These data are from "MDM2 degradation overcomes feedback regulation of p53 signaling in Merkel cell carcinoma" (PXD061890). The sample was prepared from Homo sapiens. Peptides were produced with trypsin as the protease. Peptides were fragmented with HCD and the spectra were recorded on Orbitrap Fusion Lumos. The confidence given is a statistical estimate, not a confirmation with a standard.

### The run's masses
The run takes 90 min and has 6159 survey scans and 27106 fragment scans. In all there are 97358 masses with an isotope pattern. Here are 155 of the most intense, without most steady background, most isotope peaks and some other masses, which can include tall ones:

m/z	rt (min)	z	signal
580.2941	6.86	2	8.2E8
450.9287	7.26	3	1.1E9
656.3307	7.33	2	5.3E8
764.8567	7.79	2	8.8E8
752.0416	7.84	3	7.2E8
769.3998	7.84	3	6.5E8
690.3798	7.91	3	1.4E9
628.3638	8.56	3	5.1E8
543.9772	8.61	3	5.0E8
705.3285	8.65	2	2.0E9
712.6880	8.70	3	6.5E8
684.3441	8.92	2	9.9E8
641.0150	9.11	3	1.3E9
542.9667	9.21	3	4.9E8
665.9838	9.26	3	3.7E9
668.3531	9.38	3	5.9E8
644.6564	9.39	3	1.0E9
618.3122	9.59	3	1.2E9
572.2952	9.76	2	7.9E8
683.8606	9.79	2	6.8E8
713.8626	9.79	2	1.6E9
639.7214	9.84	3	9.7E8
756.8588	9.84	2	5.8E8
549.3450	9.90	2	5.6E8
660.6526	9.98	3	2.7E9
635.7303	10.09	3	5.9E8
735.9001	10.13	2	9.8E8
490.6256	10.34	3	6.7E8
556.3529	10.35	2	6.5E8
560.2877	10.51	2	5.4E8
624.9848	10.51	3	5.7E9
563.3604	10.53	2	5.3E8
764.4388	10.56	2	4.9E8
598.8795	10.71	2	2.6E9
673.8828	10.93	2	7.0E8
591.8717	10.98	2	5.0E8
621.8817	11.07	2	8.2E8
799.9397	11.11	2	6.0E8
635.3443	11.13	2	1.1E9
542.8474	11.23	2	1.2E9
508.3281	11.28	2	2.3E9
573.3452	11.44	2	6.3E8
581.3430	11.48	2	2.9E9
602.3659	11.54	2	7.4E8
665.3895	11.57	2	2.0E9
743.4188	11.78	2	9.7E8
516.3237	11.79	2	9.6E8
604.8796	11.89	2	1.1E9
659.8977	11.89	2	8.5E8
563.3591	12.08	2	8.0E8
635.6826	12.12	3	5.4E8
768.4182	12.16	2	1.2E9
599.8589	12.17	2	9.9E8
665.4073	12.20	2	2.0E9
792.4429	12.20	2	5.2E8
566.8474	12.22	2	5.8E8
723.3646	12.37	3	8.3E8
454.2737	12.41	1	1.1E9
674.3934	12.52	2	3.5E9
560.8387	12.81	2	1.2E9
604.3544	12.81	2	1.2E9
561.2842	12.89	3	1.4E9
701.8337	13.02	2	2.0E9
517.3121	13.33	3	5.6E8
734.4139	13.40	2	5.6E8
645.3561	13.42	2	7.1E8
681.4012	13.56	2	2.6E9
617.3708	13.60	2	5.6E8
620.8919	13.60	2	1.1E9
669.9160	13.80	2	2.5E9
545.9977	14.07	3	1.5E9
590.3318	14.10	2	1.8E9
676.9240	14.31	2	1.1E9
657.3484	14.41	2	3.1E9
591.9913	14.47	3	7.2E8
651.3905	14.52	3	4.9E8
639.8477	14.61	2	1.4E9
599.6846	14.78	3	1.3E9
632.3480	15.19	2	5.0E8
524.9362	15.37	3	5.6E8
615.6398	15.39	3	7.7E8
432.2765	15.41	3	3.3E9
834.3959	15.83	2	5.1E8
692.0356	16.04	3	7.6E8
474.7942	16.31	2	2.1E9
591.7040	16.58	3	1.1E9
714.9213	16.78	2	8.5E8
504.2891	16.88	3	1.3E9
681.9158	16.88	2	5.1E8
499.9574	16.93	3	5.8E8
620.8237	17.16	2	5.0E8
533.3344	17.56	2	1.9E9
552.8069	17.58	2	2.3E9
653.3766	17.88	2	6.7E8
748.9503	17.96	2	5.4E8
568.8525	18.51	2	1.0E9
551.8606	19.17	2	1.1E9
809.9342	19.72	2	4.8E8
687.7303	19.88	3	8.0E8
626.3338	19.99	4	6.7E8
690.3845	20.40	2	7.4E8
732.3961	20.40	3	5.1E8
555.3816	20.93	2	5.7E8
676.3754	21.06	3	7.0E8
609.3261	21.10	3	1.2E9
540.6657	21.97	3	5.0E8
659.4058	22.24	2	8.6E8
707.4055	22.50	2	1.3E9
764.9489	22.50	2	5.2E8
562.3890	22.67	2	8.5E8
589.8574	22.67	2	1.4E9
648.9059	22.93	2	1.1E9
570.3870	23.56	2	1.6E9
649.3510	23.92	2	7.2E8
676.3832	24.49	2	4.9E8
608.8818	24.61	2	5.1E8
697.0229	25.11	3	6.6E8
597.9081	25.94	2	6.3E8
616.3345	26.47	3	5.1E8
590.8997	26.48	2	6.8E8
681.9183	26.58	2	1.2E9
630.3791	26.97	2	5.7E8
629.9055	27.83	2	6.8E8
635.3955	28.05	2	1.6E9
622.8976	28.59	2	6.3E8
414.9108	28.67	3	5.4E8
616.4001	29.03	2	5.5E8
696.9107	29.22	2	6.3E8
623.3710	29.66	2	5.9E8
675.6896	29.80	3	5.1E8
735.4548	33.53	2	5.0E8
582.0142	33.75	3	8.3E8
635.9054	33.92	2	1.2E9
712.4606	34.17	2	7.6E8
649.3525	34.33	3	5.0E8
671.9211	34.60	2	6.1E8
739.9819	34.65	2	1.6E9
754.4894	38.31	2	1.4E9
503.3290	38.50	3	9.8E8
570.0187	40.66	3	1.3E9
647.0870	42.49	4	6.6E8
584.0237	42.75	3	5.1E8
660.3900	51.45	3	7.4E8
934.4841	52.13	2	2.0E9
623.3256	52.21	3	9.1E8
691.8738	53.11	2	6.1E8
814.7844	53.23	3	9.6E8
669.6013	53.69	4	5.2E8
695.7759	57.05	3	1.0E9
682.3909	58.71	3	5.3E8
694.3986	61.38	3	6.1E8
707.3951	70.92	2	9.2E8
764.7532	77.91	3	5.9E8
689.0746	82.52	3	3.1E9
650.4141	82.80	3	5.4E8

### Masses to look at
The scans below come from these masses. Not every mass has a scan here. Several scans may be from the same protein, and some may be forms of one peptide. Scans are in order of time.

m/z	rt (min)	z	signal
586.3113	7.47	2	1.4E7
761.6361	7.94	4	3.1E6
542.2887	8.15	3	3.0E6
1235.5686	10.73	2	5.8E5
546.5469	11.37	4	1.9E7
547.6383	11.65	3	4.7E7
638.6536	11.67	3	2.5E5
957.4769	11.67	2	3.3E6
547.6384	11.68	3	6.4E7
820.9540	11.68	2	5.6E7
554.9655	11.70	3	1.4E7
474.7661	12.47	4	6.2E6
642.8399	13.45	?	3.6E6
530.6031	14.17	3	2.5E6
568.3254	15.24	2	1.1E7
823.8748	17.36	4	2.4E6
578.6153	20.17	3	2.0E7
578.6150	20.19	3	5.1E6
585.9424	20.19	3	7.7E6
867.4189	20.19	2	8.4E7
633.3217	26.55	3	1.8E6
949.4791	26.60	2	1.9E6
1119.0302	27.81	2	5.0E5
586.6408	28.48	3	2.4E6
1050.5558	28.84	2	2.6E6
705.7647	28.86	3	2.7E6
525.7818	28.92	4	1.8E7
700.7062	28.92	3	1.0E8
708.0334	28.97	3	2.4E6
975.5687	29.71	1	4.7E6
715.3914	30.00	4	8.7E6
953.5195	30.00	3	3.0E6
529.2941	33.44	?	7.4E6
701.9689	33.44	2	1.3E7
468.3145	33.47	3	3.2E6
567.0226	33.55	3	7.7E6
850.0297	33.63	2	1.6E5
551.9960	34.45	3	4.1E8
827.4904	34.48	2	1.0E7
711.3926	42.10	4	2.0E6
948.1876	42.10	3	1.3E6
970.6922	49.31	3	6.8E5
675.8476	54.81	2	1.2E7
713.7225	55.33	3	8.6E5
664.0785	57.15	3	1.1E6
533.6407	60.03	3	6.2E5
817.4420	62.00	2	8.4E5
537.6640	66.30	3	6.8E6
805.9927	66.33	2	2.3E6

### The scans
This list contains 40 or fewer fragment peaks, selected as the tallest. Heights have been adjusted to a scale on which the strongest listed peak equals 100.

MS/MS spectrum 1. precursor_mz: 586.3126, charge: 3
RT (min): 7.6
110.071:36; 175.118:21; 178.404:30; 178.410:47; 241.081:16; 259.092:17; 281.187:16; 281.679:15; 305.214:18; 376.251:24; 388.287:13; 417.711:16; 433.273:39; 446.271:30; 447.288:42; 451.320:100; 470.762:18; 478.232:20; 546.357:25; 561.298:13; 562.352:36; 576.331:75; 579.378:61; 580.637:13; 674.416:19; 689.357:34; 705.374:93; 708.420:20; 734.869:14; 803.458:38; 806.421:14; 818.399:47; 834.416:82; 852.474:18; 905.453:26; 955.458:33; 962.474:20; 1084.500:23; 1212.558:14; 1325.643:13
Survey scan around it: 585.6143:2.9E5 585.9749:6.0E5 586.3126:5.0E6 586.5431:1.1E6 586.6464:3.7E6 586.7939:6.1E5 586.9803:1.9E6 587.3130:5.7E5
Peaks accounted for:
- 451.320: y1 +K(tmtpro)
- 579.378: y2 +Q
- 708.420: y3 +E
- 852.474: y5 +GS
- 376.251: b1 +(tmtpro)-A
- 447.288: b2 +A
- 576.331: b3 +E
- 705.374: b4 +E
- 834.416: b5 +E
- 905.453: b6 +A
- 962.474: b7 +G
- 562.352: y2-NH3
- 281.679: y2-NH3++
- 806.421: a5
- 580.637: parent-NH3+++
- 241.081: int. EE-H2O
- 259.092: int. EE
- 305.214: whole tag
Likeliest peptide: (tmtpro)-AAEEEAGSEQK(tmtpro)
Confidence in the match: 99%

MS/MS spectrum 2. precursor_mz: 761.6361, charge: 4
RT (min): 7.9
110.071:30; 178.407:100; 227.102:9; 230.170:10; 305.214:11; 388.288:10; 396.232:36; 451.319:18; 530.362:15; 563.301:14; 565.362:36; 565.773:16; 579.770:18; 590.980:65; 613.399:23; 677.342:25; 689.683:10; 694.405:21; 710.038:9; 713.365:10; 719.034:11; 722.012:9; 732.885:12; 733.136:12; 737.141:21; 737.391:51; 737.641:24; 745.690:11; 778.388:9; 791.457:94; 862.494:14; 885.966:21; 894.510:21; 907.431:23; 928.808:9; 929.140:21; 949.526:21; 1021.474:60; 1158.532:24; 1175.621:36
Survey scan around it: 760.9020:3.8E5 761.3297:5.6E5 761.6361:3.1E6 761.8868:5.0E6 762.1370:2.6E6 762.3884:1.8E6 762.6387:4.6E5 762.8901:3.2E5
Peaks accounted for:
- 451.319: y1 +K(tmtpro)
- 565.362: y2 +N
- 694.405: y3 +E
- 791.457: y4 +P
- 396.232: y4++
- 862.494: y5 +A
- 949.526: y6 +S
- 1175.621: y8 +PE
- 677.342: b3 +(tmtpro)-QED
- 778.388: b4 +T
- 907.431: b5 +E
- 1021.474: b6 +N
- 1158.532: b7 +H
- 579.770: b7++
- 563.301: b9+++ +PK(tmtpro)
- 894.510: y11-H3PO4++
- 885.966: b10-H3PO4++
- 737.141: parent-H3PO4++++
- 227.102: int. PE
- 530.362: int. PK(tmtpro)
- 110.071: imm. H
- 305.214: whole tag
- 737.391: parent-H3PO4++++ isotope
- 737.641: parent-H3PO4++++ 2nd isotope
Likeliest peptide: (tmtpro)-QEDTENHPK(tmtpro)T(ph)PESAPENK(tmtpro)
Confidence in the match: 99%

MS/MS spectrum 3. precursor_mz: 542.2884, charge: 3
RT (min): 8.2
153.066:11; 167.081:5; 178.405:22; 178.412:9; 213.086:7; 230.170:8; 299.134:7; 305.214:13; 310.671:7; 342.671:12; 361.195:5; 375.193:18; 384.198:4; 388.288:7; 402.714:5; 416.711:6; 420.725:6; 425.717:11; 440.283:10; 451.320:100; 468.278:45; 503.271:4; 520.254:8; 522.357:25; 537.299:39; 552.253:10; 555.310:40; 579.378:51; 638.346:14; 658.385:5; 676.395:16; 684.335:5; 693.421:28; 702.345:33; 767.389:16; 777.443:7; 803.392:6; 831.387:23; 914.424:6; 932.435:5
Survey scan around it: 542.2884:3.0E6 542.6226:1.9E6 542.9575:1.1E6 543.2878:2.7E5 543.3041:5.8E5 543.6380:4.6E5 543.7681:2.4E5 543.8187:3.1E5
Peaks accounted for:
- 451.320: y1 +K(tmtpro)
- 522.357: y2 +A
- 579.378: y3 +G
- 693.421: y4 +N
- 468.278: b1 +(tmtpro)-Y
- 555.310: b2 +S
- 702.345: b3 +M(ox)
- 831.387: b4 +E
- 932.435: b5 +T
- 676.395: y4-NH3
- 777.443: y5-NH3
- 537.299: b2-H2O
- 638.346: b3-CH4SO
- 684.335: b3-H2O
- 767.389: b4-CH4SO
- 914.424: b5-H2O
- 440.283: a1
- 803.392: a4
- 305.214: whole tag
Likeliest peptide: (tmtpro)-YSM(ox)ETNGAK(tmtpro)
Confidence in the match: 99%

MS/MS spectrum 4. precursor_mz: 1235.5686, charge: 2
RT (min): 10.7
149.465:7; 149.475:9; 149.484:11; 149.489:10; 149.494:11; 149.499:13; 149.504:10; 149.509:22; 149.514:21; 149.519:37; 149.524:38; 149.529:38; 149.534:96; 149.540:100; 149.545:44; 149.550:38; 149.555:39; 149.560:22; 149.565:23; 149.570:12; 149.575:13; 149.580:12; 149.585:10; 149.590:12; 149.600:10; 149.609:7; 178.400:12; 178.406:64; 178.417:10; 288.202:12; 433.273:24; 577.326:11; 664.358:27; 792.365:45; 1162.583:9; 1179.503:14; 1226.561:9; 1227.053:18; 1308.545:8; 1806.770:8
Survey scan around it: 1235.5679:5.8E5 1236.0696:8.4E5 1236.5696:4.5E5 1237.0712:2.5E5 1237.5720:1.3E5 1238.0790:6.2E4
Peaks accounted for:
- 288.202: y2 +LR
- 792.365: y7
- 1179.503: y11
- 1308.545: y12 +E
- 1806.770: y16
- 433.273: b1 +(tmtpro)-Q
- 577.326: b3 +GS
- 664.358: b4 +S
- 1162.583: b8
- 1226.561: parent-H2O++
- 1227.053: parent-NH3++
Likeliest peptide: (tmtpro)-QGSSPC(cam)LQENSADC(cam)SAGELR
Confidence in the match: 90%

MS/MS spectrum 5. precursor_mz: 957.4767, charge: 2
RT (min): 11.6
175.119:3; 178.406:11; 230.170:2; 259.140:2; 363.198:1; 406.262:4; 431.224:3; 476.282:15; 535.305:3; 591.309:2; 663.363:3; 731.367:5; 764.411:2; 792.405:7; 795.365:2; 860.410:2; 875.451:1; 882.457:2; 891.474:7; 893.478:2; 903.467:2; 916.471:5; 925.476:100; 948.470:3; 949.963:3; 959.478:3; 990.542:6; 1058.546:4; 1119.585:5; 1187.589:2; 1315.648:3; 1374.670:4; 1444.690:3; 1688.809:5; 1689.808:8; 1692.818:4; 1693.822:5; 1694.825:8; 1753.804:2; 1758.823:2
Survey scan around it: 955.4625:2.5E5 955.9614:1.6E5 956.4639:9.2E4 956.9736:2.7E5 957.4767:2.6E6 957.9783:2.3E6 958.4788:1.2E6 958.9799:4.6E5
Peaks accounted for:
- 175.119: y1 +R
- 363.198: y3 +ST
- 476.282: y4 +I
- 591.309: y5 +D
- 795.365: y7 +GM(ox)
- 406.262: b1 +(tmtpro)-T
- 535.305: b2 +E
- 663.363: b3 +Q
- 792.405: b4 +E
- 891.474: b5 +V
- 990.542: b6 +V
- 1119.585: b7 +E
- 259.140: y2-NH3
- 731.367: y7-CH4SO
- 860.410: y8-CH4SO
- 959.478: y9-CH4SO
- 1058.546: y10-CH4SO
- 1187.589: y11-CH4SO
- 1315.648: y12-CH4SO
- 1444.690: y13-CH4SO
- 1374.670: b10-CH4SO
- 764.411: a4
- 925.476: parent-CH4SO++
- 948.470: parent-H2O++
Likeliest peptide: (tmtpro)-TEQEVVEGM(ox)DISTR
Confidence in the match: 99%

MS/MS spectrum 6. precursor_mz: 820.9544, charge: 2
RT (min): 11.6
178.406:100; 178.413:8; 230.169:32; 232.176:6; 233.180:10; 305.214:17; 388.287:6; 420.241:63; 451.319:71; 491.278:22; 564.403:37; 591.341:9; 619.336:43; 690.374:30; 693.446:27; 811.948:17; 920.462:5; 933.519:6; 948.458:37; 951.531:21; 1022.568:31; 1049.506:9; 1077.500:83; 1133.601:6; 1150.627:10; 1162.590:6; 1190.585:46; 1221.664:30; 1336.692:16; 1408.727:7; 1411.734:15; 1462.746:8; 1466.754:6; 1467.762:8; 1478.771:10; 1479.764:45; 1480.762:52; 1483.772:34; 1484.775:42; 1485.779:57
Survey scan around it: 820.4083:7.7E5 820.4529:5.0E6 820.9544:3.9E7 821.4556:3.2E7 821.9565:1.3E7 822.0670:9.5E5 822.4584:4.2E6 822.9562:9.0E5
Peaks accounted for:
- 451.319: y1 +K(tmtpro)
- 564.403: y2 +I
- 693.446: y3 +E
- 951.531: y5 +EE
- 1022.568: y6 +A
- 1150.627: y7 +Q
- 1221.664: y8 +A
- 420.241: b1 +(tmtpro)-D
- 491.278: b2 +A
- 619.336: b3 +Q
- 690.374: b4 +A
- 948.458: b6 +EE
- 1077.500: b7 +E
- 1190.585: b8 +I
- 933.519: y5-H2O
- 1133.601: y7-NH3
- 591.341: a3
- 920.462: a6
- 1049.506: a7
- 1162.590: a8
- 811.948: parent-H2O++
- 305.214: whole tag
Likeliest peptide: (tmtpro)-DAQAEEEIK(tmtpro)
Confidence in the match: 99%

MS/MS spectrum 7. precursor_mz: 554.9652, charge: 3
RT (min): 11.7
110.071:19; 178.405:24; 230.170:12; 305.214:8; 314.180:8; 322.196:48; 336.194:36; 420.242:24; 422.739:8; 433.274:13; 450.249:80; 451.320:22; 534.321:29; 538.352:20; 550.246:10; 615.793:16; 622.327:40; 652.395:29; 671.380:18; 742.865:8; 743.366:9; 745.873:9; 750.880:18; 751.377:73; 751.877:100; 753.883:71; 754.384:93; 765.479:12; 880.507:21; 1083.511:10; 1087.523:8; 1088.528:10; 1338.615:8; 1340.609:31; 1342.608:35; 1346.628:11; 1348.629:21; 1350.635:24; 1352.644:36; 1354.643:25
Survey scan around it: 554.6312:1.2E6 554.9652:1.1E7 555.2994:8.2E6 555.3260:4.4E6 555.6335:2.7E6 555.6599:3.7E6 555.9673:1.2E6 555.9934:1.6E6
Peaks accounted for: no ion series assigned
Likeliest peptide: unknown

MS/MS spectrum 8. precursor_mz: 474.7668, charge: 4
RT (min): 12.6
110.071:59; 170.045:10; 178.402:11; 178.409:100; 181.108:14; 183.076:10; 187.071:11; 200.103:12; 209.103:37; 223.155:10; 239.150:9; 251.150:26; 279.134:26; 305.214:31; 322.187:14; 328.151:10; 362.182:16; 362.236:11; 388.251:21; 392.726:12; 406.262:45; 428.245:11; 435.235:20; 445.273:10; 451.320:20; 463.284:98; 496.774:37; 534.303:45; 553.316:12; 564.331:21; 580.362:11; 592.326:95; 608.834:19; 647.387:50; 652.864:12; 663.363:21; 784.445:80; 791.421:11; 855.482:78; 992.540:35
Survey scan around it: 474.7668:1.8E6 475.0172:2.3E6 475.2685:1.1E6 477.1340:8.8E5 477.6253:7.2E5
Peaks accounted for:
- 279.134: y2 +PY
- 435.235: y3 +R
- 534.303: y4 +V
- 647.387: y5 +L
- 784.445: y6 +H
- 392.726: y6++
- 855.482: y7 +A
- 428.245: y7++
- 992.540: y8 +H
- 496.774: y8++
- 553.316: y9++ +I
- 652.864: y11++ +AQ
- 406.262: b1 +(tmtpro)-T
- 463.284: b2 +G
- 592.326: b3 +E
- 663.363: b4 +A
- 791.421: b5 +Q
- 608.834: y10-NH3++
- 445.273: b2-H2O
- 564.331: a3
- 181.108: int. HA-CO
- 187.071: int. GE
- 200.103: int. AQ
- 209.103: int. HA
- 223.155: int. IH-CO
- 251.150: int. IH
- 322.187: int. IHA
- 110.071: imm. H
- 305.214: whole tag
Likeliest peptide: (tmtpro)-TGEAQIHAHLVRPY
Confidence in the match: 99%

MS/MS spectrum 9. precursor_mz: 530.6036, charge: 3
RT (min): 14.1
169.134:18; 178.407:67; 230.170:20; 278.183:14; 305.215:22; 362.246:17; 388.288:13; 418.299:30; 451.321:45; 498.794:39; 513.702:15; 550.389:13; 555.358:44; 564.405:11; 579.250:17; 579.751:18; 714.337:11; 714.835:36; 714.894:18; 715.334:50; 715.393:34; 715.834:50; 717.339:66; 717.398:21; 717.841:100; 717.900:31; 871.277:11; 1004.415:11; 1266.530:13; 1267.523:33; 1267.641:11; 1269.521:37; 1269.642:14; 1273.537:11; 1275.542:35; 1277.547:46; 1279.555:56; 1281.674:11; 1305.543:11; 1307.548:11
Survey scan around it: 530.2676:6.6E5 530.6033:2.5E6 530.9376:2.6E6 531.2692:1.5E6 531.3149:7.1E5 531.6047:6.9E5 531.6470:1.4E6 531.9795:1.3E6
Peaks accounted for: no ion series assigned
Likeliest peptide: unassigned

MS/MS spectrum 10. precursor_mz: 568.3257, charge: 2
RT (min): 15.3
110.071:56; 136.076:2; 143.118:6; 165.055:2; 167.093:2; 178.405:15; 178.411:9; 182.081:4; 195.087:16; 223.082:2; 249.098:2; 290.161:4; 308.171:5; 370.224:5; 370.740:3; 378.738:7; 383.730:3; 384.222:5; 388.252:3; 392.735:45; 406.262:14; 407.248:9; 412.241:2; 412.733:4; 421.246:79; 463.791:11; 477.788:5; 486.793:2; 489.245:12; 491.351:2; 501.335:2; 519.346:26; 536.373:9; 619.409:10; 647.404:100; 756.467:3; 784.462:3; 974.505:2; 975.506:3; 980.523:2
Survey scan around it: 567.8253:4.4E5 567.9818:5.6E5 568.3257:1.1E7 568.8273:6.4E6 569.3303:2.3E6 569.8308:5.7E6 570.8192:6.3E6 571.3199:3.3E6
Peaks accounted for:
- 182.081: y1 +Y
- 489.245: y4 +HGL
- 406.262: b1 +(tmtpro)-T
- 519.346: b2 +L
- 647.404: b3 +Q
- 784.462: b4 +H
- 392.735: b4++
- 421.246: b5++ +G
- 477.788: b6++ +L
- 501.335: b2-H2O
- 383.730: b4-H2O++
- 384.222: b4-NH3++
- 412.241: b5-H2O++
- 412.733: b5-NH3++
- 491.351: a2
- 619.409: a3
- 756.467: a4
- 167.093: int. HG-CO
- 195.087: int. HG
- 308.171: int. HGL
- 110.071: imm. H
- 136.076: imm. Y
Likeliest peptide: (tmtpro)-TLQHGLY
Confidence in the match: 98%

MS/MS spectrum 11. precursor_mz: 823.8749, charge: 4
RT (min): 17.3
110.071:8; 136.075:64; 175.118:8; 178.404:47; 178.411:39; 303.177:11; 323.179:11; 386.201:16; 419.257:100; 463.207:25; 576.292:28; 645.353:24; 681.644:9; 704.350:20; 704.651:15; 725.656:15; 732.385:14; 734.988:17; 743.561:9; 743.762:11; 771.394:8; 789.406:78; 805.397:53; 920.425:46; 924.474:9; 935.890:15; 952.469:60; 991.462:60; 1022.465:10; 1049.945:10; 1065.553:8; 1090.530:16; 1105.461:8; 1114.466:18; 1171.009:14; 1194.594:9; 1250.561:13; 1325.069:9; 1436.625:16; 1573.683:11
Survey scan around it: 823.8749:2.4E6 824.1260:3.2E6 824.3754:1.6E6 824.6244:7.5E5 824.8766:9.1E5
Peaks accounted for:
- 175.118: y1 +R
- 303.177: y3 +GA
- 463.207: y4 +C(cam)
- 576.292: y5 +L
- 704.350: y6 +Q
- 805.397: y7 +T
- 920.425: y8 +D
- 991.462: y9 +A
- 1090.530: y10 +V
- 1250.561: y11 +C(cam)
- 1436.625: y13 +GE
- 1573.683: y14 +H
- 935.890: y16++ +HC(cam)
- 1049.945: y18++ +VE
- 1114.466: y19++ +E
- 1171.009: y20++ +I
- 419.257: b1 +(tmtpro)-N
- 645.353: b3 +PE
- 732.385: b4 +S
- 789.406: b5 +G
- 952.469: b6 +Y
- 1065.553: b7 +I
- 1194.594: b8 +E
- 681.644: b15+++
- 734.988: b16+++ +C(cam)
- 1105.461: y19-H2O++
- 771.394: b5-H2O
- 924.474: a6
- 110.071: imm. H
- 136.075: imm. Y
Likeliest peptide: (tmtpro)-NPESGYIEVEHC(cam)HGEC(cam)VADTQLC(cam)GAR
Confidence in the match: 99%

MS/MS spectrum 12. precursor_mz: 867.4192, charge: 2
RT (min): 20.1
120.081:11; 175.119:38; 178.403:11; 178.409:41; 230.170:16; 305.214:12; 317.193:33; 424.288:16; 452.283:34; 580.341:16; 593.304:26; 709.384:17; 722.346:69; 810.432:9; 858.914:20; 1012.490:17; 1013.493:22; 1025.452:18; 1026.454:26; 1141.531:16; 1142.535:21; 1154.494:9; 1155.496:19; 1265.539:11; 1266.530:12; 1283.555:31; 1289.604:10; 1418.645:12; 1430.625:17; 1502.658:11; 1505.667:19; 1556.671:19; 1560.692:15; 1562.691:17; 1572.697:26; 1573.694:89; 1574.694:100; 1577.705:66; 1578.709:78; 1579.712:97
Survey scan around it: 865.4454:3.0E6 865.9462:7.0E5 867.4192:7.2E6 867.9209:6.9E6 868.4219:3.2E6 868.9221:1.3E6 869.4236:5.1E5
Peaks accounted for:
- 175.119: y1 +R
- 317.193: y3 +AA
- 593.304: y5 +FE
- 722.346: y6 +E
- 1025.452: y9 +TSD
- 1154.494: y10 +E
- 452.283: b1 +(tmtpro)-F
- 580.341: b2 +Q
- 709.384: b3 +E
- 810.432: b4 +T
- 1012.490: b6 +SD
- 1141.531: b7 +E
- 424.288: a1
- 120.081: imm. F
- 305.214: whole tag
- 1142.535: b7 isotope
Likeliest peptide: (tmtpro)-FQETSDEFEAAR
Confidence in the match: 99%

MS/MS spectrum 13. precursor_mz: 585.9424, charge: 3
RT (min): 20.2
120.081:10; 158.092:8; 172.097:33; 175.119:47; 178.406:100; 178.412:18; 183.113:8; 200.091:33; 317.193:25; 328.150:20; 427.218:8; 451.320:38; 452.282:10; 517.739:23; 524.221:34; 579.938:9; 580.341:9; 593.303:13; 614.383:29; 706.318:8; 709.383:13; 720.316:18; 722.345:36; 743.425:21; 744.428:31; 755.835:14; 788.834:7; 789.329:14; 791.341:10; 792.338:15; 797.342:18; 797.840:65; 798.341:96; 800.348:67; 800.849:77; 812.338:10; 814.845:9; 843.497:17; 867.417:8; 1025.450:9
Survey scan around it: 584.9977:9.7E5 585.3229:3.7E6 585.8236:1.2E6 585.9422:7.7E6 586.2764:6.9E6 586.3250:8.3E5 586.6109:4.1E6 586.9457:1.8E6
Against scan 12, the neutral mass is about 21.98 Da heavier. Recurring here: scan 12's b1, b2, b3, y1, y3, y5 and y6.
Peaks accounted for:
- 175.119: y1 +R
- 317.193: y3 +AA
- 593.303: y5 +FE
- 722.345: y6 +E
- 524.221: y9++ +TSD(na)
- 452.282: b1 +(tmtpro)-F
- 580.341: b2 +Q
- 709.383: b3 +E
- 158.092: y1-NH3
- 579.938: parent-H2O+++
- 120.081: imm. F
Likeliest peptide: (tmtpro)-FQETSDEFEAAR + a sodium ion in place of a proton (+21.982 Da) (site open)
Confidence in the match: 90%

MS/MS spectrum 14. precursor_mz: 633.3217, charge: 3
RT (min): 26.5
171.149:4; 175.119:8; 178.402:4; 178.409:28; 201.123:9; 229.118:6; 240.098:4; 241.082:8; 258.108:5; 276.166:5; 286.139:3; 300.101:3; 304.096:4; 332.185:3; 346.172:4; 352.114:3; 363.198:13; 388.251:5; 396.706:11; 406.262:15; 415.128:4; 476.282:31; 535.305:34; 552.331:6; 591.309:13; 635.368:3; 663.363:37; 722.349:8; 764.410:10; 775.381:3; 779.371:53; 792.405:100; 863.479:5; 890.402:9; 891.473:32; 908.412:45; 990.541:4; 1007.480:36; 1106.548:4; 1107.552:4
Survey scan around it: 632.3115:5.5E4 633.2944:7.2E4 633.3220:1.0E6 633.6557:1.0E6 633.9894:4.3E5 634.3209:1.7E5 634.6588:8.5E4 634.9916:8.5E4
Relative to scan 5, this peptide measures about 16.00 Da lighter. Recurring here: scan 5's b3, b4, b5, b6, y1, y3, y4 and y5. Shifted by that mass: scan 5's y7 to 779.371.
Peaks accounted for:
- 175.119: y1 +R
- 276.166: y2 +T
- 363.198: y3 +S
- 476.282: y4 +I
- 591.309: y5 +D
- 722.349: y6 +M
- 779.371: y7 +G
- 908.412: y8 +E
- 1007.480: y9 +V
- 1106.548: y10 +V
- 406.262: b1 +(tmtpro)-T
- 535.305: b2 +E
- 663.363: b3 +Q
- 792.405: b4 +E
- 891.473: b5 +V
- 990.541: b6 +V
- 346.172: y3-NH3
- 890.402: y8-H2O
- 775.381: b4-NH3
- 635.368: a3
- 764.410: a4
- 863.479: a5
- 201.123: int. IS
- 229.118: int. EV
- 240.098: int. EQ-H2O
- 258.108: int. EQ
- 286.139: int. VEG
- 304.096: int. GMD
- 1107.552: y10 isotope
Likeliest peptide: (tmtpro)-TEQEVVEGMDISTR
Confidence in the match: 99%

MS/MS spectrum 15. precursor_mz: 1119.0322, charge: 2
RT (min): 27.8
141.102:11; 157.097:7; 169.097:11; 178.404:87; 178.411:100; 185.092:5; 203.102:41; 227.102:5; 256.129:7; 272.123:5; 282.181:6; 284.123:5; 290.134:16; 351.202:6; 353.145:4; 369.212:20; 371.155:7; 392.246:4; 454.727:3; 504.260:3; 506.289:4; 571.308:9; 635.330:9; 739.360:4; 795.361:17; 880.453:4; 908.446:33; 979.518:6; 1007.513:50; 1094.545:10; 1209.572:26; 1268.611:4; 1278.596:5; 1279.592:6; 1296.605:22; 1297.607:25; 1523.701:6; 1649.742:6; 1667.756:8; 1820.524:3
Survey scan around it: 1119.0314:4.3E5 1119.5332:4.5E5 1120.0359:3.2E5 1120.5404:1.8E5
Peaks accounted for:
- 203.102: y2 +PS
- 290.134: y3 +S
- 571.308: y6 +PAL
- 392.246: b1 +(tmtpro)-S
- 506.289: b2 +N
- 635.330: b3 +E
- 795.361: b4 +C(cam)
- 908.446: b5 +L
- 1007.513: b6 +V
- 1094.545: b7 +S
- 1209.572: b8 +D
- 1296.605: b9 +S
- 185.092: y2-H2O
- 272.123: y3-H2O
- 1278.596: b9-H2O
- 880.453: a5
- 979.518: a6
- 1268.611: a9
- 141.102: int. PA-CO
- 169.097: int. PA
- 227.102: int. PE
- 256.129: int. SPA
- 282.181: int. PAL
- 284.123: int. PEG
- 369.212: int. SPAL
- 371.155: int. SPEG
- 1279.592: b9-H2O isotope
- 1297.607: b9 isotope
Likeliest peptide: (tmtpro)-SNEC(cam)LVSDSPEGSPALSPS
Confidence in the match: 99%

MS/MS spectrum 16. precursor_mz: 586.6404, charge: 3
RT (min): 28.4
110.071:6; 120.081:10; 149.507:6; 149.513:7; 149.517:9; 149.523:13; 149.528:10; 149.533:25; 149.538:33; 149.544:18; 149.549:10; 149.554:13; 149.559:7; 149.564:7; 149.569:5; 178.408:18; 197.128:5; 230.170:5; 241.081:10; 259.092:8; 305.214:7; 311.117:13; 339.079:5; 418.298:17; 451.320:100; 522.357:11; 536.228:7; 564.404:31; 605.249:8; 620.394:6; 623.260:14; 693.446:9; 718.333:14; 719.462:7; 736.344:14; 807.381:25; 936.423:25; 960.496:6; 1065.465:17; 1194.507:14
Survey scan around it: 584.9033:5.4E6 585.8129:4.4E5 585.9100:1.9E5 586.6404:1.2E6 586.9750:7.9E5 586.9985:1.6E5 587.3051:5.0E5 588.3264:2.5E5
Peaks accounted for:
- 451.320: y1 +K(tmtpro)
- 564.404: y2 +I
- 693.446: y3 +E
- 311.117: b2 +(ac)-MH
- 536.228: b4 +PQ
- 623.260: b5 +S
- 736.344: b6 +L
- 807.381: b7 +A
- 936.423: b8 +E
- 1065.465: b9 +E
- 1194.507: b10 +E
- 605.249: b5-H2O
- 718.333: b6-H2O
- 241.081: int. EE-H2O
- 259.092: int. EE
- 110.071: imm. H
- 305.214: whole tag
Likeliest peptide: (ac)-MHPQSLAEEEIK(tmtpro)
Confidence in the match: 99%

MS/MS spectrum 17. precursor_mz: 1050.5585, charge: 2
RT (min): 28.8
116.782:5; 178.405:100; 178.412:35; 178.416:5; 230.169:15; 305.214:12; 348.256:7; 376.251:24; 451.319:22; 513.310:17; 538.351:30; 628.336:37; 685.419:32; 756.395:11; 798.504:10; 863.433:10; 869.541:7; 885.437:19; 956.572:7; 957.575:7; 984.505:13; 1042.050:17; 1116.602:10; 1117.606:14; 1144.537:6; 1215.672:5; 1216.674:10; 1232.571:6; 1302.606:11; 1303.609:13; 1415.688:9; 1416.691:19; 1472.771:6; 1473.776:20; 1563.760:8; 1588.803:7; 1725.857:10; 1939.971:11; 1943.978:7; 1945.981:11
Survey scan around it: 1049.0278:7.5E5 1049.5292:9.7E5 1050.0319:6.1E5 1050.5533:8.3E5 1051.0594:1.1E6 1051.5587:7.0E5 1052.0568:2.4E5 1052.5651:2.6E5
Peaks accounted for:
- 451.319: y1 +K(tmtpro)
- 538.351: y2 +S
- 685.419: y3 +F
- 798.504: y4 +I
- 869.541: y5 +A
- 956.572: y6 +S
- 1116.602: y7 +C(cam)
- 1215.672: y8 +V
- 1472.771: y11 +GAE
- 376.251: b1 +(tmtpro)-A
- 513.310: b2 +H
- 628.336: b3 +D
- 756.395: b5 +GA
- 885.437: b6 +E
- 984.505: b7 +V
- 1144.537: b8 +C(cam)
- 1302.606: b10 +SA
- 1415.688: b11 +I
- 348.256: a1
- 1042.050: parent-NH3++
- 305.214: whole tag
- 957.575: y6 isotope
- 1303.609: b10 isotope
Likeliest peptide: (tmtpro)-AHDGAEVC(cam)SAIFSK(tmtpro)
Confidence in the match: 99%

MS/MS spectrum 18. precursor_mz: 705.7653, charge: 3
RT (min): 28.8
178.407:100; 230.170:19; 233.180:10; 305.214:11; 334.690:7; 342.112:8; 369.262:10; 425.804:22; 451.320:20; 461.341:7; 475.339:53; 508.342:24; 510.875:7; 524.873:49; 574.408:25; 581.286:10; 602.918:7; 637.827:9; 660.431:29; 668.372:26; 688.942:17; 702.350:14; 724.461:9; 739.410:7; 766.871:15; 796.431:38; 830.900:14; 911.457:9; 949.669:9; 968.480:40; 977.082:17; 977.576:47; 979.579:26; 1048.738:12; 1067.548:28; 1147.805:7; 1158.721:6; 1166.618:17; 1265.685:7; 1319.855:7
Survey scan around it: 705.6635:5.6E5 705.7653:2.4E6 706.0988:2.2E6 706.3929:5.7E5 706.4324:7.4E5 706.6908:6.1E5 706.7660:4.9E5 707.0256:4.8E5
Peaks accounted for:
- 451.320: y1 +K(tmtpro)
- 508.342: y2 +G
- 668.372: y3 +C(cam)
- 334.690: y3++
- 739.410: y4 +A
- 796.431: y5 +G
- 911.457: y6 +D
- 968.480: y7 +G
- 1067.548: y8 +V
- 1166.618: y9 +V
- 1265.685: y10 +V
- 369.262: b1++ +(tmtpro)-K(tmtpro)
- 425.804: b2++ +L
- 949.669: b3 +V
- 475.339: b3++
- 1048.738: b4 +V
- 524.873: b4++
- 1147.805: b5 +V
- 574.408: b5++
- 602.918: b6++ +G
- 1319.855: b7 +D
- 660.431: b7++
- 688.942: b8++ +G
- 724.461: b9++ +A
- 305.214: whole tag
Likeliest peptide: (tmtpro)-K(tmtpro)LVVVGDGAC(cam)GK(tmtpro)
Confidence in the match: 99%

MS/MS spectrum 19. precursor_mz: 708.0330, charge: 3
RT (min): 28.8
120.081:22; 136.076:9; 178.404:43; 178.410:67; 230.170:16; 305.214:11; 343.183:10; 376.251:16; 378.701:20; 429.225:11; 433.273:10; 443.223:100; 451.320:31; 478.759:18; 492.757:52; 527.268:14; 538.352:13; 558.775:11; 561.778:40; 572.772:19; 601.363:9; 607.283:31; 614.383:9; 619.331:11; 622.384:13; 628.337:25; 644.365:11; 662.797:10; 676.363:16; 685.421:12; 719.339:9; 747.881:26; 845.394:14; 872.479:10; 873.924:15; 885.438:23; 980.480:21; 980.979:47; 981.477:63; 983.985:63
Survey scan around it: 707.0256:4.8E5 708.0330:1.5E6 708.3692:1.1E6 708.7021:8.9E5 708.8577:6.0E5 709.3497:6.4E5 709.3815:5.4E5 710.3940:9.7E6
Peaks accounted for: no ion series assigned
Likeliest peptide: unassigned

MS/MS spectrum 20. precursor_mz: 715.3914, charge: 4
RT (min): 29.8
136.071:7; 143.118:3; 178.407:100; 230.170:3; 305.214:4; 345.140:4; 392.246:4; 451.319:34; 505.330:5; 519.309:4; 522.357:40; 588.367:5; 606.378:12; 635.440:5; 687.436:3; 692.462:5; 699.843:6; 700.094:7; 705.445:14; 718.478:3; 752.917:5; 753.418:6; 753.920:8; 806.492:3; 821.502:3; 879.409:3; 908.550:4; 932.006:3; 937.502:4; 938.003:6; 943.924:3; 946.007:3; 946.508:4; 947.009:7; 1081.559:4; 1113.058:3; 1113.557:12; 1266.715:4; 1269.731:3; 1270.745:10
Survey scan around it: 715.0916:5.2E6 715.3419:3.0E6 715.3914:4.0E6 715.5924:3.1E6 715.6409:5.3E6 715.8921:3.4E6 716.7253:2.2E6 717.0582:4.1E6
Peaks accounted for:
- 451.319: y1 +K(tmtpro)
- 522.357: y2 +A
- 635.440: y3 +L
- 692.462: y4 +G
- 821.502: y5 +E
- 392.246: b1 +(tmtpro)-S
- 505.330: b2 +I
- 606.378: b3 +T
- 705.445: b4 +V
- 806.492: b5 +T
- 752.917: b11++
- 946.007: b15++
- 588.367: b3-H2O
- 687.436: b4-H2O
- 937.502: b15-NH3++
- 345.140: int. TQD
- 305.214: whole tag
- 753.418: b11++ isotope
- 753.920: b11++ 2nd isotope
- 938.003: b15-NH3++ isotope
- 946.508: b15++ isotope
- 947.009: b15++ 2nd isotope
Likeliest peptide: (tmtpro)-SITVTQDEGIRPSTTM(ox)EGLAK(tmtpro)
Confidence in the match: 99%

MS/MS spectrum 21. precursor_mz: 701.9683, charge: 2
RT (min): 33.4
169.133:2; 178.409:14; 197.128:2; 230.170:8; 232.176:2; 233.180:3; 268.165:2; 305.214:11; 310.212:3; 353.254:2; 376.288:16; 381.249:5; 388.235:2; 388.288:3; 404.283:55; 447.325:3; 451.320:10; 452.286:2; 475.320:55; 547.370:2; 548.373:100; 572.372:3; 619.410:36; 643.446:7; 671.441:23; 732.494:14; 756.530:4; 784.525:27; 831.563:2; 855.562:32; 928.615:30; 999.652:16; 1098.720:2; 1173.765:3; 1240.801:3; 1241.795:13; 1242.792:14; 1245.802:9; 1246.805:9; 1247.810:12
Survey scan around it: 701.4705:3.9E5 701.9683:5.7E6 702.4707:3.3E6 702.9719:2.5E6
Peaks accounted for:
- 451.320: y1 +K(tmtpro)
- 548.373: y2 +P
- 619.410: y3 +A
- 732.494: y4 +I
- 831.563: y5 +V
- 928.615: y6 +P
- 999.652: y7 +A
- 404.283: b1 +(tmtpro)-V
- 475.320: b2 +A
- 572.372: b3 +P
- 671.441: b4 +V
- 784.525: b5 +I
- 855.562: b6 +A
- 376.288: a1
- 447.325: a2
- 643.446: a4
- 756.530: a5
- 169.133: int. PV-CO
- 197.128: int. PV
- 268.165: int. APV
- 310.212: int. PVI
- 381.249: int. APVI
- 305.214: whole tag
Likeliest peptide: (tmtpro)-VAPVIAPK(tmtpro)
Confidence in the match: 99%

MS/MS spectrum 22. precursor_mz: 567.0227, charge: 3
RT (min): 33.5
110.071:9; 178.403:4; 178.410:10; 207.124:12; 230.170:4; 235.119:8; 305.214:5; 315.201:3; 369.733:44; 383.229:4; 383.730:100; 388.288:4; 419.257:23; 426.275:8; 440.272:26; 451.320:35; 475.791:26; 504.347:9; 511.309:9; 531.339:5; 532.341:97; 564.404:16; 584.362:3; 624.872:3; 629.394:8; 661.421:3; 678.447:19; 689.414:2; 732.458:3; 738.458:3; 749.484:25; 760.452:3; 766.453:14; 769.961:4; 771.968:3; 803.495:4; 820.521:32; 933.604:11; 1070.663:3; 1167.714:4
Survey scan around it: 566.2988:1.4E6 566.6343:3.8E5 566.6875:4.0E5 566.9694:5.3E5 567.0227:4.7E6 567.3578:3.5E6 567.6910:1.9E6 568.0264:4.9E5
Peaks accounted for:
- 451.320: y1 +K(tmtpro)
- 564.404: y2 +L
- 678.447: y3 +N
- 749.484: y4 +A
- 820.521: y5 +A
- 933.604: y6 +L
- 1070.663: y7 +H
- 1167.714: y8 +P
- 584.362: y8++
- 419.257: b1 +(tmtpro)-N
- 532.341: b2 +I
- 629.394: b3 +P
- 766.453: b4 +H
- 383.730: b4++
- 440.272: b5++ +L
- 475.791: b6++ +A
- 511.309: b7++ +A
- 624.872: b9++ +NL
- 661.421: y3-NH3
- 732.458: y4-NH3
- 803.495: y5-NH3
- 504.347: a2
- 738.458: a4
- 207.124: int. PH-CO
- 235.119: int. PH
- 110.071: imm. H
- 305.214: whole tag
Likeliest peptide: (tmtpro)-NIPHLAANLK(tmtpro)
Confidence in the match: 99%

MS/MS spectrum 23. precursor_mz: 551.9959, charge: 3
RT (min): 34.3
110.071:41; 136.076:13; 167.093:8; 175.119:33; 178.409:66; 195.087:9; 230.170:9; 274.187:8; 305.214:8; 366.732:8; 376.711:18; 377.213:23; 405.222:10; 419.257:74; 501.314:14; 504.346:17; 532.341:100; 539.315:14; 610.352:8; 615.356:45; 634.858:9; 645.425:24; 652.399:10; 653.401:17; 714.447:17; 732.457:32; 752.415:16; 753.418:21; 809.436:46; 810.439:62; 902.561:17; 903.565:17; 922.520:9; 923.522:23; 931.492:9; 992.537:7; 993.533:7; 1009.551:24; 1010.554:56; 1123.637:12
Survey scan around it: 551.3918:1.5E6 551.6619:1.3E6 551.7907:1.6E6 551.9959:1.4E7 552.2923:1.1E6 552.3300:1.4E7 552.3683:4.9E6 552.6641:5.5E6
Peaks accounted for:
- 175.119: y1 +R
- 274.187: y2 +V
- 501.314: y4 +NI
- 615.356: y5 +N
- 752.415: y6 +H
- 376.711: y6++
- 809.436: y7 +G
- 405.222: y7++
- 922.520: y8 +L
- 1009.551: y9 +S
- 419.257: b1 +(tmtpro)-N
- 532.341: b2 +L
- 645.425: b3 +L
- 732.457: b4 +S
- 902.561: b6 +LG
- 714.447: b4-H2O
- 504.346: a2
- 167.093: int. GH-CO
- 195.087: int. GH
- 110.071: imm. H
- 305.214: whole tag
- 903.565: b6 isotope
Likeliest peptide: (tmtpro)-NLLSLGHNNIVR
Confidence in the match: 99%

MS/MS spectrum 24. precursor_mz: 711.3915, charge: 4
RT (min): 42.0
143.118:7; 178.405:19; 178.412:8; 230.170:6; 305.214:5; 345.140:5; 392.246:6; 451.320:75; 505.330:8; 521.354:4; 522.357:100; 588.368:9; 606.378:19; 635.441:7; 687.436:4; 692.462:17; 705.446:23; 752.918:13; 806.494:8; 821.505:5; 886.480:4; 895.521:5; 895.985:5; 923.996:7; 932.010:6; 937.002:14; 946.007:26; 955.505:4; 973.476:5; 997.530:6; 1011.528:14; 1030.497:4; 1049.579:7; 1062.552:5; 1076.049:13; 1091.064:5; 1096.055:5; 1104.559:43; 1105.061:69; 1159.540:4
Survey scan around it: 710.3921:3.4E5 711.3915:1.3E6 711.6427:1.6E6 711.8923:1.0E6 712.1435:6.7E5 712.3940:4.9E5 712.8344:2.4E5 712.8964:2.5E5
Compared with scan 20, the neutral mass is about 16.00 Da lighter. Shared peaks include that scan's b5, b11++, b15++, y1, y2, y3, y4 and y5.
Peaks accounted for:
- 451.320: y1 +K(tmtpro)
- 522.357: y2 +A
- 635.441: y3 +L
- 692.462: y4 +G
- 821.505: y5 +E
- 392.246: b1 +(tmtpro)-S
- 505.330: b2 +I
- 606.378: b3 +T
- 705.446: b4 +V
- 806.494: b5 +T
- 1049.579: b7 +QD
- 752.918: b11++
- 946.007: b15++
- 1011.528: b16++ +M
- 1076.049: b17++ +E
- 1104.559: b18++ +G
- 588.368: b3-H2O
- 687.436: b4-H2O
- 886.480: b14-H2O++
- 937.002: b15-H2O++
- 1096.055: b18-NH3++
- 345.140: int. TQD
- 305.214: whole tag
- 1105.061: b18++ isotope
Likeliest peptide: (tmtpro)-SITVTQDEGIRPSTTMEGLAK(tmtpro)
Confidence in the match: 99%

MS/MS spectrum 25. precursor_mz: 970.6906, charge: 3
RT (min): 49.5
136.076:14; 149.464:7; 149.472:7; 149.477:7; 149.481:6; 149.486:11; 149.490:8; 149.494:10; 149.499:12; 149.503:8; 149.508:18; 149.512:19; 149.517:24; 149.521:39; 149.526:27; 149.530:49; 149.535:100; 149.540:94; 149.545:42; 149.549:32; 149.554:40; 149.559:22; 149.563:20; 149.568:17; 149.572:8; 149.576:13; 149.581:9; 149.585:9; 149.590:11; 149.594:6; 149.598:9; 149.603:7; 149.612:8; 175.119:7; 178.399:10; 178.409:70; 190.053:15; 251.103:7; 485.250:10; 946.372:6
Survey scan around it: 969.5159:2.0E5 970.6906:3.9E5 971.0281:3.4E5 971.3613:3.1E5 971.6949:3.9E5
Peaks accounted for:
- 175.119: y1 +R
- 485.250: y3 +FY
- 946.372: y7
- 190.053: b1 +(ac)-M(ox)
- 136.076: imm. Y
Likeliest peptide: (ac)-M(ox)DYDSYQHYFYDYDC(cam)GEDFYR
Confidence in the match: 60%

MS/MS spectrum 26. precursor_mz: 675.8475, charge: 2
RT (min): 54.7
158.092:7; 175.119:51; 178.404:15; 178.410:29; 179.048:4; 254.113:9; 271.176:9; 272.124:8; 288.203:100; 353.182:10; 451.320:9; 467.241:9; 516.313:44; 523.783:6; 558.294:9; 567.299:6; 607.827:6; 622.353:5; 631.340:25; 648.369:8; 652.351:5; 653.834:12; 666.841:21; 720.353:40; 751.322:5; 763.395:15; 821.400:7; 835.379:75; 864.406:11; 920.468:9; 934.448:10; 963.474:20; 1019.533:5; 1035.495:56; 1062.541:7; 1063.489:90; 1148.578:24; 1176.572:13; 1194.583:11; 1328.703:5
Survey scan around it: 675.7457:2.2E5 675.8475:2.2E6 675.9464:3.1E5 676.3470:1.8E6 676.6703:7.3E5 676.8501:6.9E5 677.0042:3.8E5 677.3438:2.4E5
Peaks accounted for:
- 175.119: y1 +R
- 288.203: y2 +L
- 720.353: y6
- 835.379: y7 +D
- 516.313: b2 +(tmtpro)-PN
- 631.340: b3 +D
- 934.448: b6 +SSE
- 1063.489: b7 +E
- 1176.572: b8 +L
- 158.092: y1-NH3
- 271.176: y2-NH3
- 1035.495: a7
- 1148.578: a8
- 666.841: parent-H2O++
Likeliest peptide: (tmtpro)-PNDSSEELR
Confidence in the match: 95%

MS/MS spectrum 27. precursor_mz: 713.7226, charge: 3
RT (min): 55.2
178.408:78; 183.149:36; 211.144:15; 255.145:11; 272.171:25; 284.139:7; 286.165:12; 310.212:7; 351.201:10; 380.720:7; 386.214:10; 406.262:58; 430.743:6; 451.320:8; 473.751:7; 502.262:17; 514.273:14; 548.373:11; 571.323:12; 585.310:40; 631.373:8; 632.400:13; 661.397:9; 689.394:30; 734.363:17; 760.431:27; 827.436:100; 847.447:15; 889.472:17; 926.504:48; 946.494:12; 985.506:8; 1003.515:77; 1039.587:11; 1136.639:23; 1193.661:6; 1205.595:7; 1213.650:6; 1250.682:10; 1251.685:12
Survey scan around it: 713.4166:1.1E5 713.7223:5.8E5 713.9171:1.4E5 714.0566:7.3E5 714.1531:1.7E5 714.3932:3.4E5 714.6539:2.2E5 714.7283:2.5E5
Peaks accounted for:
- 272.171: y2 +PR
- 386.214: y3 +N
- 514.273: y4 +Q
- 585.310: y5 +A
- 827.436: y7 +LE
- 926.504: y8 +V
- 1039.587: y9 +L
- 1136.639: y10 +P
- 1193.661: y11 +G
- 1250.682: y12 +G
- 406.262: b1 +(tmtpro)-T
- 689.394: b3 +PW
- 760.431: b4 +A
- 889.472: b5 +E
- 946.494: b6 +G
- 1003.515: b7 +G
- 1213.650: b9 +PL
- 255.145: y2-NH3
- 985.506: b7-H2O
- 661.397: a3
- 183.149: int. PL-CO
- 211.144: int. PL
- 284.139: int. PW
- 310.212: int. PLV
- 1251.685: y12 isotope
Likeliest peptide: (tmtpro)-TPWAEGGPLVLEAQNPR
Confidence in the match: 99%

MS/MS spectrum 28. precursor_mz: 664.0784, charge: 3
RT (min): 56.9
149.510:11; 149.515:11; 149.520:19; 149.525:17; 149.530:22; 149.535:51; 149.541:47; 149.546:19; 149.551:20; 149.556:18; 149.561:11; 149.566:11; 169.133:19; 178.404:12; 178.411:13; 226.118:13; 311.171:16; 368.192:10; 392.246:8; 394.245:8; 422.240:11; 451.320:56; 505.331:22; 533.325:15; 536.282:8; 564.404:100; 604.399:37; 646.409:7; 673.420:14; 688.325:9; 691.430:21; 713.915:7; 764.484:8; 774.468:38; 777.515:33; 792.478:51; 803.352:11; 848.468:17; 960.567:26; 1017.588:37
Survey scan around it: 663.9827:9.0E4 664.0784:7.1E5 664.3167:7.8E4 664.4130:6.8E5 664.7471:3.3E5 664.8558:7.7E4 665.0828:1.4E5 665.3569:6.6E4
Peaks accounted for:
- 451.320: y1 +K(tmtpro)
- 564.404: y2 +L
- 777.515: y4 +NV
- 392.246: b1 +(tmtpro)-S
- 505.331: b2 +L
- 604.399: b3 +V
- 691.430: b4 +S
- 792.478: b5 +T
- 960.567: b7 +PA
- 1017.588: b8 +G
- 673.420: b4-H2O
- 774.468: b5-H2O
- 764.484: a5
- 226.118: int. PAG
- 311.171: int. PVN
- 368.192: int. GPVN
- 422.240: int. PAGPV
- 536.282: int. PAGPVN
Likeliest peptide: (tmtpro)-SLVSTPAGPVNVLK(tmtpro)
Confidence in the match: 99%

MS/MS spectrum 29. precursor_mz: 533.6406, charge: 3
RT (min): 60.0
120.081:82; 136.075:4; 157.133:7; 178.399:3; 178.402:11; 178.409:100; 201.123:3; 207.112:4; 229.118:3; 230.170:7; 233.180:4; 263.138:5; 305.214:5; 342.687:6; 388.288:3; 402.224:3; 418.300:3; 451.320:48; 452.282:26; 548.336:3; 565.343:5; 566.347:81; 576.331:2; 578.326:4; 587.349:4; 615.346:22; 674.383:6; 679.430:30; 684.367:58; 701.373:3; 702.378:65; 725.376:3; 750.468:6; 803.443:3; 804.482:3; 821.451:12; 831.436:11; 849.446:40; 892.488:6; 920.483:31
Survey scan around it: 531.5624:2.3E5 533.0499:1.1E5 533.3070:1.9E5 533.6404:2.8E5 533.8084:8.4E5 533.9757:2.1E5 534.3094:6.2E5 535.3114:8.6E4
Peaks accounted for:
- 451.320: y1 +K(tmtpro)
- 566.347: y2 +D
- 679.430: y3 +L
- 750.468: y4 +A
- 452.282: b1 +(tmtpro)-F
- 615.346: b2 +Y
- 702.378: b3 +S
- 849.446: b4 +F
- 920.483: b5 +A
- 548.336: y2-H2O
- 684.367: b3-H2O
- 831.436: b4-H2O
- 587.349: a2
- 674.383: a3
- 821.451: a4
- 892.488: a5
- 201.123: int. LD-CO
- 229.118: int. LD
- 120.081: imm. F
- 136.075: imm. Y
- 305.214: whole tag
Likeliest peptide: (tmtpro)-FYSFALDK(tmtpro)
Confidence in the match: 99%

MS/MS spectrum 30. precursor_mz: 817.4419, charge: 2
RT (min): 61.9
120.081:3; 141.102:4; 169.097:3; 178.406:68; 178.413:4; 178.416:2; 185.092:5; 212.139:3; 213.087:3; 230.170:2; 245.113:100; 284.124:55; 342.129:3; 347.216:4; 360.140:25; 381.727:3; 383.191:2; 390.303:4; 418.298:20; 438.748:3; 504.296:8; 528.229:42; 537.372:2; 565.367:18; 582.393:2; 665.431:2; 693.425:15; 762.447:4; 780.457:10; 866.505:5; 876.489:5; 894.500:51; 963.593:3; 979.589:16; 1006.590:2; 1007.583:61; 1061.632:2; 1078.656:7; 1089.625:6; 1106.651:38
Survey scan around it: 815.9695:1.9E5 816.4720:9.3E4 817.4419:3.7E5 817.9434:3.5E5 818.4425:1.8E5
Peaks accounted for:
- 245.113: y2 +PE
- 360.140: y3 +D
- 528.229: y5 +PA
- 418.298: b1 +(tmtpro)-L
- 565.367: b2 +F
- 693.425: b3 +Q
- 780.457: b4 +S
- 894.500: b5 +N
- 1007.583: b6 +L
- 1106.651: b7 +V
- 342.129: y3-H2O
- 762.447: b4-H2O
- 876.489: b5-H2O
- 1089.625: b7-NH3
- 390.303: a1
- 537.372: a2
- 665.431: a3
- 866.505: a5
- 979.589: a6
- 1078.656: a7
- 141.102: int. PA-CO
- 169.097: int. PA
- 185.092: int. DP-CO
- 213.087: int. DP
- 284.124: int. PAD
- 383.191: int. VPAD
- 120.081: imm. F
Likeliest peptide: (tmtpro)-LFQSNLVPADPE
Confidence in the match: 99%

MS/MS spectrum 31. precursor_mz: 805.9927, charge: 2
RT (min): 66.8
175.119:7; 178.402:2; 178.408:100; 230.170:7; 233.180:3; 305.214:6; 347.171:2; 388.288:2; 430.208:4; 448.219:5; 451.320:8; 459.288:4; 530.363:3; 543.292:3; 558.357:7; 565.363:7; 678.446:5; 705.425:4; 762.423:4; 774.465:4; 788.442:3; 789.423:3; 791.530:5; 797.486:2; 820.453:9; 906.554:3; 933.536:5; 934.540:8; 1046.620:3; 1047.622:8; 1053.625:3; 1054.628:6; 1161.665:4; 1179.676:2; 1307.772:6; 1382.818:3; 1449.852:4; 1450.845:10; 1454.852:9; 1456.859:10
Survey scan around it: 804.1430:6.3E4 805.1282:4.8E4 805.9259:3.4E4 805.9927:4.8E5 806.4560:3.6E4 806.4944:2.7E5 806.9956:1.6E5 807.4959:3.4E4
Peaks accounted for:
- 451.320: y1 +K(tmtpro)
- 565.363: y2 +N
- 678.446: y3 +I
- 791.530: y4 +L
- 906.554: y5 +D
- 1053.625: y6 +F
- 459.288: b2 +(tmtpro)-PG
- 558.357: b3 +V
- 705.425: b4 +F
- 820.453: b5 +D
- 933.536: b6 +L
- 1046.620: b7 +I
- 530.363: a3
- 797.486: parent-NH3++
- 305.214: whole tag
Likeliest peptide: (tmtpro)-PGVFDLINK(tmtpro)
Confidence in the match: 99%

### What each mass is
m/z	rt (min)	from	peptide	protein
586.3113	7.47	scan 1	(tmtpro)-AAEEEAGSEQK(tmtpro)	SPEN
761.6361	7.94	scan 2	(tmtpro)-QEDTENHPK(tmtpro)T(ph)PESAPENK(tmtpro)	SPEN
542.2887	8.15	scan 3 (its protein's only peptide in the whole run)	(tmtpro)-YSM(ox)ETNGAK(tmtpro)	KMT5C (rests on one peptide)
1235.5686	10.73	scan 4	(tmtpro)-QGSSPC(cam)LQENSADC(cam)SAGELR	MRNIP
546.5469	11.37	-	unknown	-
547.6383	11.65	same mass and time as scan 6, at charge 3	(tmtpro)-DAQAEEEIK(tmtpro)	SMC1A
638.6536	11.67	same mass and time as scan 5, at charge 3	(tmtpro)-TEQEVVEGM(ox)DISTR	ZMYND8 (or a close relative)
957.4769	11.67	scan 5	(tmtpro)-TEQEVVEGM(ox)DISTR	ZMYND8 (or a close relative)
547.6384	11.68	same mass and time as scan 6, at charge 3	(tmtpro)-DAQAEEEIK(tmtpro)	SMC1A
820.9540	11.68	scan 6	(tmtpro)-DAQAEEEIK(tmtpro)	SMC1A
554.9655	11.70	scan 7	unknown	-
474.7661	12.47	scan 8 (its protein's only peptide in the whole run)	(tmtpro)-TGEAQIHAHLVRPY	POFUT1 (rests on one peptide)
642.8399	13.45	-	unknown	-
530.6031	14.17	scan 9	unknown	-
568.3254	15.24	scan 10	(tmtpro)-TLQHGLY	SPEN
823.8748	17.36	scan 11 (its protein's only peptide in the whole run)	(tmtpro)-NPESGYIEVEHC(cam)HGEC(cam)VADTQLC(cam)GAR	WDR54 (rests on one peptide)
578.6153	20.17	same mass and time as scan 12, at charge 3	(tmtpro)-FQETSDEFEAAR	SMC1A
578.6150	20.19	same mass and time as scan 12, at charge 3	(tmtpro)-FQETSDEFEAAR	SMC1A
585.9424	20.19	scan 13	(tmtpro)-FQETSDEFEAAR with a sodium ion in place of a proton (+21.982 Da); the site is not settled	SMC1A
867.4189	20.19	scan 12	(tmtpro)-FQETSDEFEAAR	SMC1A
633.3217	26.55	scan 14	(tmtpro)-TEQEVVEGMDISTR	ZMYND8 (or a close relative)
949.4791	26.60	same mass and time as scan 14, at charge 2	(tmtpro)-TEQEVVEGMDISTR	ZMYND8 (or a close relative)
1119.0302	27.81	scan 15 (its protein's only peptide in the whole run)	(tmtpro)-SNEC(cam)LVSDSPEGSPALSPS	RUNDC3A (rests on one peptide)
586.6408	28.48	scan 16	(ac)-MHPQSLAEEEIK(tmtpro)	ZMYND8 (or a close relative)
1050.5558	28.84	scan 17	(tmtpro)-AHDGAEVC(cam)SAIFSK(tmtpro)	CSTF1
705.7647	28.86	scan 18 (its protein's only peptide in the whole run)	(tmtpro)-K(tmtpro)LVVVGDGAC(cam)GK(tmtpro)	RHOB (rests on one peptide)
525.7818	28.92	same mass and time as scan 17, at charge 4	(tmtpro)-AHDGAEVC(cam)SAIFSK(tmtpro)	CSTF1
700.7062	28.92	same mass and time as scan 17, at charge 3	(tmtpro)-AHDGAEVC(cam)SAIFSK(tmtpro)	CSTF1
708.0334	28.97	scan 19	unknown	-
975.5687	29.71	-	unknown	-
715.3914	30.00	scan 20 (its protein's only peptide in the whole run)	(tmtpro)-SITVTQDEGIRPSTTM(ox)EGLAK(tmtpro)	ACAA1 (rests on one peptide)
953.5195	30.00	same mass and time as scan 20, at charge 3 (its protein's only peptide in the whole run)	(tmtpro)-SITVTQDEGIRPSTTM(ox)EGLAK(tmtpro)	ACAA1 (rests on one peptide)
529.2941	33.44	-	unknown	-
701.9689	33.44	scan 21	(tmtpro)-VAPVIAPK(tmtpro)	SPEN
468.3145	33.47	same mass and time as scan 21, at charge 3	(tmtpro)-VAPVIAPK(tmtpro)	SPEN
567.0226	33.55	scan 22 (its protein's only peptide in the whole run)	(tmtpro)-NIPHLAANLK(tmtpro)	HAUS2 (rests on one peptide)
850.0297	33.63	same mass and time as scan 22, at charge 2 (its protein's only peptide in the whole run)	(tmtpro)-NIPHLAANLK(tmtpro)	HAUS2 (rests on one peptide)
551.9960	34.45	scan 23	(tmtpro)-NLLSLGHNNIVR	CSTF1
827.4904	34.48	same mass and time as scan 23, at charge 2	(tmtpro)-NLLSLGHNNIVR	CSTF1
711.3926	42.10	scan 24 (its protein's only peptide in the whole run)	(tmtpro)-SITVTQDEGIRPSTTMEGLAK(tmtpro)	ACAA1 (rests on one peptide)
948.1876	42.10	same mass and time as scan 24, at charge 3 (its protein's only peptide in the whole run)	(tmtpro)-SITVTQDEGIRPSTTMEGLAK(tmtpro)	ACAA1 (rests on one peptide)
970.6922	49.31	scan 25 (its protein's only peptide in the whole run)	(ac)-M(ox)DYDSYQHYFYDYDC(cam)GEDFYR (uncertain)	MYCL, if the peptide is right (rests on one peptide)
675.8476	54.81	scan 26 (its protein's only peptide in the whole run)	(tmtpro)-PNDSSEELR	ZRANB3 (rests on one peptide)
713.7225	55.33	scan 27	(tmtpro)-TPWAEGGPLVLEAQNPR	MRNIP
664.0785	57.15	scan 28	(tmtpro)-SLVSTPAGPVNVLK(tmtpro)	SPEN
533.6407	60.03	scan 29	(tmtpro)-FYSFALDK(tmtpro)	SPEN
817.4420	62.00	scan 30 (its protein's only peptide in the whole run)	(tmtpro)-LFQSNLVPADPE	RFXANK (rests on one peptide)
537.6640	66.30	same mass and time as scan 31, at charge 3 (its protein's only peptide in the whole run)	(tmtpro)-PGVFDLINK(tmtpro)	ECI2 (rests on one peptide)
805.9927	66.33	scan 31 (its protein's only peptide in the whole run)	(tmtpro)-PGVFDLINK(tmtpro)	ECI2 (rests on one peptide)

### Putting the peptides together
- Scans 1, 2, 10, 21, 28 and 29: 6 peptides of Msx2-interacting protein (SPEN, Q96T58). These scans cover residues 177-183, 1431-1438, 1610-1627, 2032-2042, 2610-2617 and 2681-2694 of its 3664 residues.
- Scans 4 and 27: 2 peptides of MRN complex-interacting protein (MRNIP, Q6NTE8). These scans cover residues 190-209 and 309-325 of its 343 residues.
- Scans 5, 14 and 16: 2 peptides of Isoform 8 of MYND-type zinc finger-containing chromatin reader ZMYND8 (ZMYND8, Q9ULU4-8). These scans cover residues 1-26 of its 1107 residues. Each could also come from a close relative.
- Scans 6, 12 and 13: 2 peptides of Structural maintenance of chromosomes protein 1A (SMC1A, Q14683). These scans cover residues 992-1000 and 1038-1049 of its 1233 residues.
- Scans 17 and 23: 2 peptides of Cleavage stimulation factor subunit 1 (CSTF1, Q05048). These scans cover residues 303-316 and 390-401 of its 431 residues.